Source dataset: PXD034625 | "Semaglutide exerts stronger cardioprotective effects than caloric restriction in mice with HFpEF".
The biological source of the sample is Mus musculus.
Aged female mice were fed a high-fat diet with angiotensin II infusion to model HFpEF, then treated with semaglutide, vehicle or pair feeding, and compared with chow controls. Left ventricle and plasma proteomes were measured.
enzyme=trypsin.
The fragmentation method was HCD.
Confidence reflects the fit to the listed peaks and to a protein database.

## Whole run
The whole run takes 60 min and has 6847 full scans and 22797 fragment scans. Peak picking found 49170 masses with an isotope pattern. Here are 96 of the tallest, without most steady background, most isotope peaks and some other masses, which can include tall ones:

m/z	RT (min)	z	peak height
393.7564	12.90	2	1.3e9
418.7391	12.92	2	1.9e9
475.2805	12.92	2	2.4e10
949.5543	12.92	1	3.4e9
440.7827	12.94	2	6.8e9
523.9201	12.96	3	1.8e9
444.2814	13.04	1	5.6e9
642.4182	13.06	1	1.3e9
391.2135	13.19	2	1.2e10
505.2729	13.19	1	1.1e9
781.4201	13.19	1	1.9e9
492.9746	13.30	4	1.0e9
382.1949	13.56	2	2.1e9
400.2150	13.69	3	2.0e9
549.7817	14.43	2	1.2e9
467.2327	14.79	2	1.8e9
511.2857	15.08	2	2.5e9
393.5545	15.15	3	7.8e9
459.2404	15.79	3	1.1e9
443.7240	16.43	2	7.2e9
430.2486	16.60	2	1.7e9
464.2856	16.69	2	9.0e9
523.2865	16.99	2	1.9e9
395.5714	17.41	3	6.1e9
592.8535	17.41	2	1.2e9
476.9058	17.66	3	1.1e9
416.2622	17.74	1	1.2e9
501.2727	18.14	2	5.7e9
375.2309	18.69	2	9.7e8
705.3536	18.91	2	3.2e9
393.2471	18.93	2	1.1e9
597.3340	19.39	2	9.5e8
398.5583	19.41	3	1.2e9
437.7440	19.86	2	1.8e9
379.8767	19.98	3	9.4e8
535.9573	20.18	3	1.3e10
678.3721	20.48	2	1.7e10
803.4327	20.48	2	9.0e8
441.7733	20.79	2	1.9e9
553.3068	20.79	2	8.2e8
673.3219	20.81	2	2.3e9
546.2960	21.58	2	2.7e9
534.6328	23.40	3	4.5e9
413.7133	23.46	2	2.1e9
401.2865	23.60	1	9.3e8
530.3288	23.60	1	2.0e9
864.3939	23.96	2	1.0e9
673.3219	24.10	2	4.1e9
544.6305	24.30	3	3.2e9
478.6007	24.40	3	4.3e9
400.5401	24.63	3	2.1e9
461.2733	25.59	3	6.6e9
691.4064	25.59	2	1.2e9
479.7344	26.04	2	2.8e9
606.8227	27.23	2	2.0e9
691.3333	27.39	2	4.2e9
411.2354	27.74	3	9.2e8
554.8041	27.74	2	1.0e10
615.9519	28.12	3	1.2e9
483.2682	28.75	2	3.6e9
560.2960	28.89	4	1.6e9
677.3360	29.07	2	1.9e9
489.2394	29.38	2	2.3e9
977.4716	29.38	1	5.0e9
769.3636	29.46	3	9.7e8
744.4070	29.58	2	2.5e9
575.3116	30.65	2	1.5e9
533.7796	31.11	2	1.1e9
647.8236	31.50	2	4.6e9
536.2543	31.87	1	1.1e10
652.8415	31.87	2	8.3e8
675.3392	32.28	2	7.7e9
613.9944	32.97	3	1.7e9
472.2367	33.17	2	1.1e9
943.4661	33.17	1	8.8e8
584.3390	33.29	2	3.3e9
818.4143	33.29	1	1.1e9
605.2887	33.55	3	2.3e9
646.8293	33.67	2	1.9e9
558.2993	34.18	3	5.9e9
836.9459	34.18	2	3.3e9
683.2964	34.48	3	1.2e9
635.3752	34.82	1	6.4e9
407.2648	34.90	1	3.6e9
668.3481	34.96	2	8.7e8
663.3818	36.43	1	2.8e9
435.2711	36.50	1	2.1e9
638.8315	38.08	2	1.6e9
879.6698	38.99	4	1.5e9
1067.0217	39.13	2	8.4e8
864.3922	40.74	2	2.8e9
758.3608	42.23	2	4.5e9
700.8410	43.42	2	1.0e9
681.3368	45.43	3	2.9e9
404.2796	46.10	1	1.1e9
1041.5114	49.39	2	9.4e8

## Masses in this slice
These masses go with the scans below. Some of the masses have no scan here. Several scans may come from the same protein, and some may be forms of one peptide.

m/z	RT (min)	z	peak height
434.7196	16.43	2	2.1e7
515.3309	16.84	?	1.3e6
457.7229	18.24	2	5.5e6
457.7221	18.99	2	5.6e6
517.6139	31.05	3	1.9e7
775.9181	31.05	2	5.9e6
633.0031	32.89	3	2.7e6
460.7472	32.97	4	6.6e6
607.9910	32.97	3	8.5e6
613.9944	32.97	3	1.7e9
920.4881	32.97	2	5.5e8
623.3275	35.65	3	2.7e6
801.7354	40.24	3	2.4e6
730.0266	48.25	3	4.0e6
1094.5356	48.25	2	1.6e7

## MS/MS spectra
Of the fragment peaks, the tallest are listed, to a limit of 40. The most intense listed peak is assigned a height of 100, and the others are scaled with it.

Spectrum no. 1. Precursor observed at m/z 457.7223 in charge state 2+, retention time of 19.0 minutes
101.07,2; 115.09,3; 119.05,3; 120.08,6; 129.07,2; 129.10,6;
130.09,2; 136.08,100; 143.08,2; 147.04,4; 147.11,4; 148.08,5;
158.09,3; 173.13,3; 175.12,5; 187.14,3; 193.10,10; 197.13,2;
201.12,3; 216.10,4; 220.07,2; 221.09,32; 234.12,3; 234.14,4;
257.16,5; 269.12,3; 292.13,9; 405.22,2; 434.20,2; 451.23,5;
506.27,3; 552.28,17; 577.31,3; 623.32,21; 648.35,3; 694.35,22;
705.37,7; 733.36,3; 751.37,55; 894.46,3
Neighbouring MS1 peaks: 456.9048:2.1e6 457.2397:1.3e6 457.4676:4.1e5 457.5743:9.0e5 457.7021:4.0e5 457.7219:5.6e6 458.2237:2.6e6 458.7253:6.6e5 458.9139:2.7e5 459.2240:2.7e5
Assignment: YGAATFT(fo)R
How sure: 85%
Close rivals: none found
Peak annotations: {"GA-CO internal": 101.07, "AA-CO internal": 115.09, "F immonium": 120.08, "GA internal": 129.07, "Y immonium": 136.08, "AA internal": 143.08, "y1-NH3": 158.09, "y1": 175.12, "a2": 193.10, "b2": 221.09, "b3": 292.13, "y3-NH3": 434.20, "y3": 451.23, "y4": 552.28, "y5": 623.32, "y6": 694.35, "y7-H2O": 733.36, "y7": 751.37}

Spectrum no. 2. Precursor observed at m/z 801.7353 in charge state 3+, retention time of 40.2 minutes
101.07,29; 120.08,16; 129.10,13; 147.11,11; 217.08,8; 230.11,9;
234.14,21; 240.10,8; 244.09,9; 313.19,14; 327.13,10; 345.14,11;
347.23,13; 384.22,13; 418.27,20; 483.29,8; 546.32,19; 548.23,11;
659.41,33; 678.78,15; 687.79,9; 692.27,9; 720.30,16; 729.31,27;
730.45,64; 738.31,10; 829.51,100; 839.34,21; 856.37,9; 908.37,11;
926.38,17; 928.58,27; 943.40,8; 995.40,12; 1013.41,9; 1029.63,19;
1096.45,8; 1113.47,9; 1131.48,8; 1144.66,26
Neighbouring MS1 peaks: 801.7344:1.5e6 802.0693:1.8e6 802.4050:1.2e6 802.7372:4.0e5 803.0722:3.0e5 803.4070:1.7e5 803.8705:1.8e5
Assignment: QQNSHGGFSSTQDTVVALQALSK
How sure: 99%
Close rivals: none found
Peak annotations: {"a1": 101.07, "F immonium": 120.08, "y1-H2O": 129.10, "y1": 147.11, "DT internal": 217.08, "TQ internal": 230.11, "y2": 234.14, "b2-NH3": 240.10, "QD internal": 244.09, "ALQ internal": 313.19, "TQD-H2O internal": 327.13, "TQD internal": 345.14, "y3": 347.23, "ALQA internal": 384.22, "y4": 418.27, "y5": 546.32, "y6": 659.41, "b13-H2O(2+)": 678.78, "b13(2+)": 687.79, "b7-NH3": 692.27, "b14-H2O(2+)": 729.31, "y7": 730.45, "b14(2+)": 738.31, "y8": 829.51, "b8-NH3": 839.34, "b8": 856.37, "b9-NH3": 926.38, "y9": 928.58, "b9": 943.40, "b10-NH3": 1013.41, "y10": 1029.63, "b11-H2O": 1113.47, "b11": 1131.48, "y11": 1144.66}

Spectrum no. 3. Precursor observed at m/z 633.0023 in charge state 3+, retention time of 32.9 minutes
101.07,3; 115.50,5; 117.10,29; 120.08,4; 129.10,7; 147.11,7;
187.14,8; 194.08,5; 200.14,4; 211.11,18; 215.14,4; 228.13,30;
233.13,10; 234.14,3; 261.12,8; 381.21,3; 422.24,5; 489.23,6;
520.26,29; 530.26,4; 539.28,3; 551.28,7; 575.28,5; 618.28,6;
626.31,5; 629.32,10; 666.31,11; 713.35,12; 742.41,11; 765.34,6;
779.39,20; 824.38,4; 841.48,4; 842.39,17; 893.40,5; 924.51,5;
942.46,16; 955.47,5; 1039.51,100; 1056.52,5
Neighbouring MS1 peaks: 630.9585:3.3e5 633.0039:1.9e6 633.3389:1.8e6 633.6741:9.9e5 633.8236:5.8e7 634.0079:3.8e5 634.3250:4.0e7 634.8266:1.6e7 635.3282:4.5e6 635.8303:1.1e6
Assignment: (cam)-SQKEVLVTIESSGTFSK
How sure: 50%
Close rivals: SQK(cam)EVLVTIESSGTFSK (15%); SQKE(cam)VLVTIESSGTFSK (5%)
Peak annotations, taking the likeliest candidate: {"Q immonium": 101.07, "F immonium": 120.08, "y1-H2O": 129.10, "y1": 147.11, "TI-CO internal": 187.14, "TI internal": 215.14, "y2": 234.14, "y3": 381.21, "b4": 530.26, "y5": 539.28, "y6": 626.31, "b5": 629.32, "y7": 713.35, "b6": 742.41, "y8-H2O": 824.38, "b7": 841.48, "y8": 842.39, "b8-H2O": 924.51, "y9": 955.47, "y10": 1056.52}

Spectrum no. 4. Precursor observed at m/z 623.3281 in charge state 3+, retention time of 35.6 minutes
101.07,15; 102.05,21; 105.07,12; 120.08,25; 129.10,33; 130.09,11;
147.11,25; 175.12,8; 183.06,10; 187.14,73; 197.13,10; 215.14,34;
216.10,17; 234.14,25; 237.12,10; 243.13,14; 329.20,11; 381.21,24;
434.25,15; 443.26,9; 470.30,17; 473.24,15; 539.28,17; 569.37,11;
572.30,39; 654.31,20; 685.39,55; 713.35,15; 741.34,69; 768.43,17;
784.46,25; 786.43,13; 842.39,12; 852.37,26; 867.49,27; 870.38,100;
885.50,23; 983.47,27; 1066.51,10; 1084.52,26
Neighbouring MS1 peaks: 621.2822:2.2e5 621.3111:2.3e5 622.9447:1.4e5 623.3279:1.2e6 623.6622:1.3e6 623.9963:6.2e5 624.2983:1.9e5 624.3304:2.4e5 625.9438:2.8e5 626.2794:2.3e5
Assignment: SQKEVLVTIESS(fo)GTFSK
How sure: 85%
Close rivals: none found
Peak annotations: {"Q immonium": 101.07, "E immonium": 102.05, "F immonium": 120.08, "y1-H2O": 129.10, "y1-NH3": 130.09, "y1": 147.11, "TI-CO internal": 187.14, "TI-H2O internal": 197.13, "TI internal": 215.14, "b2": 216.10, "y2": 234.14, "b4(2+)": 237.12, "IE internal": 243.13, "y3": 381.21, "b8-H2O(2+)": 434.25, "b8(2+)": 443.26, "KEVL internal": 470.30, "b4": 473.24, "y5": 539.28, "b5": 572.30, "y6": 654.31, "b6": 685.39, "y7": 741.34, "b7": 784.46, "y8-H2O": 852.37, "b8-H2O": 867.49, "y8": 870.38, "b8": 885.50, "y9": 983.47, "y10-H2O": 1066.51, "y10": 1084.52}

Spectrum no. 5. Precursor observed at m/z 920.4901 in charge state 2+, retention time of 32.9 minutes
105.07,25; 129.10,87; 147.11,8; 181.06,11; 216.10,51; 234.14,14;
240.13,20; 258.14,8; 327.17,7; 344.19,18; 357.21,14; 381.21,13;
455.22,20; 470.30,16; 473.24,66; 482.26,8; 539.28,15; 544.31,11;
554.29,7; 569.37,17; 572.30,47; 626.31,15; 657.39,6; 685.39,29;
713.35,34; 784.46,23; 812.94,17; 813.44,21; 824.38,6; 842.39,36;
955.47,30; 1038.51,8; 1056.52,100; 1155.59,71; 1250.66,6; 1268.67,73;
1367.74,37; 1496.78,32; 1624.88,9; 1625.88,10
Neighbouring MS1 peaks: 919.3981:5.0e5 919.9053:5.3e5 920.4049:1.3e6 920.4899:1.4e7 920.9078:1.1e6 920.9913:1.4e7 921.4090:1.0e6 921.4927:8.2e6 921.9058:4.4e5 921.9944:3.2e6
Against scan 4, the neutral mass is about 28.00 Da lighter. Shared peaks include that scan's b4, b5, b6, b7, y1, y2, y3 and y5. Moved by the same mass: that scan's y6 to 626.31, y7 to 713.35, y8 to 842.39, y9 to 955.47, y10 to 1056.52.
Assignment: SQKEVLVTIESSGTFSK
How sure: 99%
Close rivals: none found
Peak annotations: {"y1-H2O": 129.10, "y1": 147.11, "b2": 216.10, "y2": 234.14, "KE-H2O internal": 240.13, "KE internal": 258.14, "b3-NH3": 327.17, "b3": 344.19, "KEV internal": 357.21, "y3": 381.21, "b4-H2O": 455.22, "KEVL internal": 470.30, "b4": 473.24, "y4": 482.26, "y5": 539.28, "a5": 544.31, "b5-H2O": 554.29, "b5": 572.30, "y6": 626.31, "a6": 657.39, "b6": 685.39, "y7": 713.35, "b7": 784.46, "y15(2+)": 812.94, "y15(2+) iso1": 813.44, "y8-H2O": 824.38, "y8": 842.39, "y9": 955.47, "y10-H2O": 1038.51, "y10": 1056.52, "y11": 1155.59, "y12-H2O": 1250.66, "y12": 1268.67, "y13": 1367.74, "y14": 1496.78, "y15": 1624.88, "y15 iso1": 1625.88}

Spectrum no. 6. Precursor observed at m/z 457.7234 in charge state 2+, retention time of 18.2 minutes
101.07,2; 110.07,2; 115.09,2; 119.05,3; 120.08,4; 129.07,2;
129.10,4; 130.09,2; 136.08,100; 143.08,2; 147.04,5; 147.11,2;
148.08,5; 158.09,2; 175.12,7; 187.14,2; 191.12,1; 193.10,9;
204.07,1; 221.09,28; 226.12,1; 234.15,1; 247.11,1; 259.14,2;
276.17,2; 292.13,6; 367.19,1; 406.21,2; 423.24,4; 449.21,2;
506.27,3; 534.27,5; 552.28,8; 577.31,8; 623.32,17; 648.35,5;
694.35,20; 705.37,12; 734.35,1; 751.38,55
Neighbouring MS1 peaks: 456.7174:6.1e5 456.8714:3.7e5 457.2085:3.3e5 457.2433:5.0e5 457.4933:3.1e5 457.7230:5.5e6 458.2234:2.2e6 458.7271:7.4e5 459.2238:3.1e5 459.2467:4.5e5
The same precursor as scan 1. A modification may sit on another residue here, which would move the fragments between the two sites. Recurring here: scan 1's b2, b3, y1, y4, y5, y6 and y7.
Assignment: YGAAT(fo)FTR
How sure: 90%
Close rivals: none found
Peak annotations: {"GA-CO internal": 101.07, "AA-CO internal": 115.09, "F immonium": 120.08, "GA internal": 129.07, "Y immonium": 136.08, "AA internal": 143.08, "y1-NH3": 158.09, "y1": 175.12, "a2": 193.10, "b2": 221.09, "y2-NH3": 259.14, "y2": 276.17, "b3": 292.13, "y7-H2O(2+)": 367.19, "y3-NH3": 406.21, "y3": 423.24, "prec-NH3(2+)": 449.21, "y4-H2O": 534.27, "y4": 552.28, "y5": 623.32, "y6": 694.35, "y7-NH3": 734.35, "y7": 751.38}

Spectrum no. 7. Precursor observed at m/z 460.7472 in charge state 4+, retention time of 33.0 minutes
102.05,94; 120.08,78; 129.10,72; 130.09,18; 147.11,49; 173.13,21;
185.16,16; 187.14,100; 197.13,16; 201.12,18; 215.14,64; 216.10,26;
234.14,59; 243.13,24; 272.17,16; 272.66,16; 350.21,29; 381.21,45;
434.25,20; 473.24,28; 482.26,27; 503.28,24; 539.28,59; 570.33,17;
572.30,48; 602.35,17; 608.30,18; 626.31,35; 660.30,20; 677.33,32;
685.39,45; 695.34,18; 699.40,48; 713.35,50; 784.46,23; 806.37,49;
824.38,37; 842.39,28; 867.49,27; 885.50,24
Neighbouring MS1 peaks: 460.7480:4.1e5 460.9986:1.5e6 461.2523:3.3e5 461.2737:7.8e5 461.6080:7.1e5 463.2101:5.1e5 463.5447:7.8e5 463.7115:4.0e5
Same neutral mass as scan 5, in a different charge state and at about the same time. Shared peaks include that scan's y1, y2, y3, y4, y5, y6, y7 and y8.
Assignment: SQKEVLVTIESSGTFSK
How sure: 99%
Close rivals: none found
Peak annotations: {"E immonium": 102.05, "F immonium": 120.08, "y1-H2O": 129.10, "y1-NH3": 130.09, "y1": 147.11, "VT-CO internal": 173.13, "TI-CO internal": 187.14, "TI-H2O internal": 197.13, "VT internal": 201.12, "TI internal": 215.14, "b2": 216.10, "y2": 234.14, "IE internal": 243.13, "y3": 381.21, "b8-H2O(2+)": 434.25, "b4": 473.24, "y4": 482.26, "y5": 539.28, "b5": 572.30, "y6-H2O": 608.30, "y6": 626.31, "b6": 685.39, "y7-H2O": 695.34, "y7": 713.35, "b7": 784.46, "y8-H2O": 824.38, "y8": 842.39, "b8-H2O": 867.49, "b8": 885.50}

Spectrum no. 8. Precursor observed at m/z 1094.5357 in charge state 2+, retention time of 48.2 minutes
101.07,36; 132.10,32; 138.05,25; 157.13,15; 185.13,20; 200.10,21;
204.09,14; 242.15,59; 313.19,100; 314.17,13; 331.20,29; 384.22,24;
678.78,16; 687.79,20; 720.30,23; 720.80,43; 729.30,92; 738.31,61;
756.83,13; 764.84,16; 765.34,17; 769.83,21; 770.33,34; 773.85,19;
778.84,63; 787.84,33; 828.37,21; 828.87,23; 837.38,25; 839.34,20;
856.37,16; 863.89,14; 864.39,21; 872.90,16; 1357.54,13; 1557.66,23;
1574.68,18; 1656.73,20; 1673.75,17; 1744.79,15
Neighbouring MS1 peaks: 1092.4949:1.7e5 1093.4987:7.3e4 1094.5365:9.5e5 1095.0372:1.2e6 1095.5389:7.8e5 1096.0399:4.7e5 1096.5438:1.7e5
Compared with scan 2, the neutral mass is about 215.13 Da lighter. Recurring here: that scan's b8, b13(2+) and b14(2+). Shifted by that mass: that scan's y3 to 132.10 (y1 here), y5 to 331.20 (y3 here).
Assignment: QQNSHGGFSSTQDTVVALQAL
How sure: 90%
Close rivals: none found
Peak annotations: {"a1": 101.07, "y1": 132.10, "y2-H2O": 185.13, "QA internal": 200.10, "LQ internal": 242.15, "y3-H2O": 313.19, "y3-NH3": 314.17, "y3": 331.20, "ALQA internal": 384.22, "b13-H2O(2+)": 678.78, "b13(2+)": 687.79, "b14-H2O(2+)": 729.30, "b14(2+)": 738.31, "b15-H2O(2+)": 778.84, "b15(2+)": 787.84, "b16-H2O(2+)": 828.37, "b16-NH3(2+)": 828.87, "b16(2+)": 837.38, "b8-NH3": 839.34, "b8": 856.37, "b17-H2O(2+)": 863.89, "b17-NH3(2+)": 864.39, "b17(2+)": 872.90, "b13-NH3": 1357.54, "b15-NH3": 1557.66, "b15": 1574.68, "b16-NH3": 1656.73, "b16": 1673.75, "b17": 1744.79}

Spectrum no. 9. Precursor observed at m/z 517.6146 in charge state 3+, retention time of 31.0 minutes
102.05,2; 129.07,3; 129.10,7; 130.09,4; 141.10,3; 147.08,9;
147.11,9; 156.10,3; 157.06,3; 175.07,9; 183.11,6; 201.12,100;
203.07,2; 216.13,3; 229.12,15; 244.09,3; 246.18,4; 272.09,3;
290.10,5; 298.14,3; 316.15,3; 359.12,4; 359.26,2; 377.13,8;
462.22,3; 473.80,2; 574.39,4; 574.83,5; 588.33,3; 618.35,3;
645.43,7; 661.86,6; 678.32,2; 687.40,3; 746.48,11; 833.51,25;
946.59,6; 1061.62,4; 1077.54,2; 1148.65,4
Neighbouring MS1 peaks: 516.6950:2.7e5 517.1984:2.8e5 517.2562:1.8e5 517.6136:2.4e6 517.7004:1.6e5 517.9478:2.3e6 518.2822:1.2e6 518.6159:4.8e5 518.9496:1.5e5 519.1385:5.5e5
Assignment: DLSSSDLSTASKIVK
How sure: 99%
Close rivals: none found
Peak annotations: {"y1-H2O": 129.10, "y1-NH3": 130.09, "SS-CO internal": 147.08, "y1": 147.11, "SS-H2O internal": 157.06, "SS internal": 175.07, "a2": 201.12, "SD internal": 203.07, "SK internal": 216.13, "b2": 229.12, "y2": 246.18, "SSD-H2O internal": 272.09, "SSD internal": 290.10, "b3-H2O": 298.14, "b3": 316.15, "y3": 359.26, "SSSD internal": 377.13, "y9(2+)": 473.80, "y5": 574.39, "y11(2+)": 574.83, "y12(2+)": 618.35, "y6": 645.43, "y13(2+)": 661.86, "y7": 746.48, "y8": 833.51, "y9": 946.59, "y10": 1061.62, "y11": 1148.65}

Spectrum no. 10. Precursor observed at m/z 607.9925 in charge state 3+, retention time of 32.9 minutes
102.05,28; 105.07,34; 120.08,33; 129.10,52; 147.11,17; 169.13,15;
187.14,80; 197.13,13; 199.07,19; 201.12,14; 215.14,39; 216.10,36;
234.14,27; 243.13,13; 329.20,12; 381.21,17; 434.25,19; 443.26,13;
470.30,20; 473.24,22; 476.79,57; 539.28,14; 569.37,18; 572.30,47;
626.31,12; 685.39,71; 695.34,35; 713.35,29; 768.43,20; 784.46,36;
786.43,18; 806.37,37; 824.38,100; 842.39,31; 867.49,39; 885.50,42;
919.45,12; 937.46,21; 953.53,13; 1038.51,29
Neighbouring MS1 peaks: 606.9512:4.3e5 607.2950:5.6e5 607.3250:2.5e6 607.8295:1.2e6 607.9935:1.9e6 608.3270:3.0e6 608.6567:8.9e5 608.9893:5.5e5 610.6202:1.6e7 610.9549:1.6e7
Assignment: none found

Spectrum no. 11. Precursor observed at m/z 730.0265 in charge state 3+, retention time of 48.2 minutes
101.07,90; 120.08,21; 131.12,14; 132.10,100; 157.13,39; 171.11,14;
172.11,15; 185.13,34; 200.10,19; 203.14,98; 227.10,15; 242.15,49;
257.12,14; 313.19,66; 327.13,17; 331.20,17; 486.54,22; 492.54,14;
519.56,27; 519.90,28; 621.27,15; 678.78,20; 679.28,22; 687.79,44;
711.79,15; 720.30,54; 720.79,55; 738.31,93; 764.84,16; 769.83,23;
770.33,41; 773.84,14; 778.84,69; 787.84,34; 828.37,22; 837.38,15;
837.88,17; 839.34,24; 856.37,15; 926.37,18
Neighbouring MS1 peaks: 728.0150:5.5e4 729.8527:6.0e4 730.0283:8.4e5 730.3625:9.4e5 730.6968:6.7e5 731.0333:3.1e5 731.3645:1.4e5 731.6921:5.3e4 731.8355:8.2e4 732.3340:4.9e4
Same neutral mass as scan 8, at another charge and at about the same time. Shared peaks include scan 8's b8, b13(2+), b14(2+), b15(2+), b16(2+), y1 and y3.
Assignment: QQNSHGGFSSTQDTVVALQAL
How sure: 90%
Close rivals: none found
Peak annotations: {"a1": 101.07, "F immonium": 120.08, "y1": 132.10, "VA internal": 171.11, "QA-CO internal": 172.11, "y2-H2O": 185.13, "QA internal": 200.10, "y2": 203.14, "LQ internal": 242.15, "b2": 257.12, "y3-H2O": 313.19, "y3": 331.20, "b12-H2O(2+)": 621.27, "b13-H2O(2+)": 678.78, "b13-NH3(2+)": 679.28, "b13(2+)": 687.79, "b14(2+)": 738.31, "b15-H2O(2+)": 778.84, "b15(2+)": 787.84, "b16-H2O(2+)": 828.37, "b16(2+)": 837.38, "b16(2+) iso1": 837.88, "b8-NH3": 839.34, "b8": 856.37, "b9-NH3": 926.37}

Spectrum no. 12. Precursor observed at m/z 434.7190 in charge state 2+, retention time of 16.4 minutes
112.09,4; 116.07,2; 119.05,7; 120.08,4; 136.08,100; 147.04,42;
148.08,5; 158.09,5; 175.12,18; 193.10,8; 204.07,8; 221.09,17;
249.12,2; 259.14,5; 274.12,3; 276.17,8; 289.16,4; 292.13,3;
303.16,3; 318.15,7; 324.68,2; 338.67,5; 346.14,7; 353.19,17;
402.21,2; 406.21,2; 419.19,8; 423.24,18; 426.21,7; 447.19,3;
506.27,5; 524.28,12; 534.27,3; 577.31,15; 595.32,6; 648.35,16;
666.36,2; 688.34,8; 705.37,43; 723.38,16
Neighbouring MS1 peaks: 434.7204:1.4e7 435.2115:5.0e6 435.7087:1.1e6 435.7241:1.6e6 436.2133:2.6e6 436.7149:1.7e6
Assignment: not identified

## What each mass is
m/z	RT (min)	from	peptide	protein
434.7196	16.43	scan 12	no label	-
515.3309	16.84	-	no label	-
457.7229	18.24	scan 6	YGAAT(fo)FTR	Pzp (or a close relative)
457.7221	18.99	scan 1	YGAATFT(fo)R	Pzp (or a close relative)
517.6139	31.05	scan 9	DLSSSDLSTASKIVK	Pzp
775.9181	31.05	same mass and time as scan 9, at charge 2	DLSSSDLSTASKIVK	Pzp
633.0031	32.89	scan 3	(cam)-SQKEVLVTIESSGTFSK (uncertain)	Pzp, if the peptide is right
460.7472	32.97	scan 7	SQKEVLVTIESSGTFSK	Pzp
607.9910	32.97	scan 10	no label	-
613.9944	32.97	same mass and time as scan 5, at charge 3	SQKEVLVTIESSGTFSK	Pzp
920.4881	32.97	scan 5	SQKEVLVTIESSGTFSK	Pzp
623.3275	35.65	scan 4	SQKEVLVTIESS(fo)GTFSK	Pzp
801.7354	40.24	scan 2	QQNSHGGFSSTQDTVVALQALSK	Pzp
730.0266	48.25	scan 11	QQNSHGGFSSTQDTVVALQAL	Pzp
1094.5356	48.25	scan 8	QQNSHGGFSSTQDTVVALQAL	Pzp

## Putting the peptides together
- Scans 1, 2, 4, 5, 6, 7, 8, 9 and 11: 5 peptides of Pregnancy zone protein (Pzp, Q61838). These scans cover residues 1240-1254 and 1259-1306 of its 1495 residues. 1 of the peptides could also come from a close relative. Scan 3 may belong here too.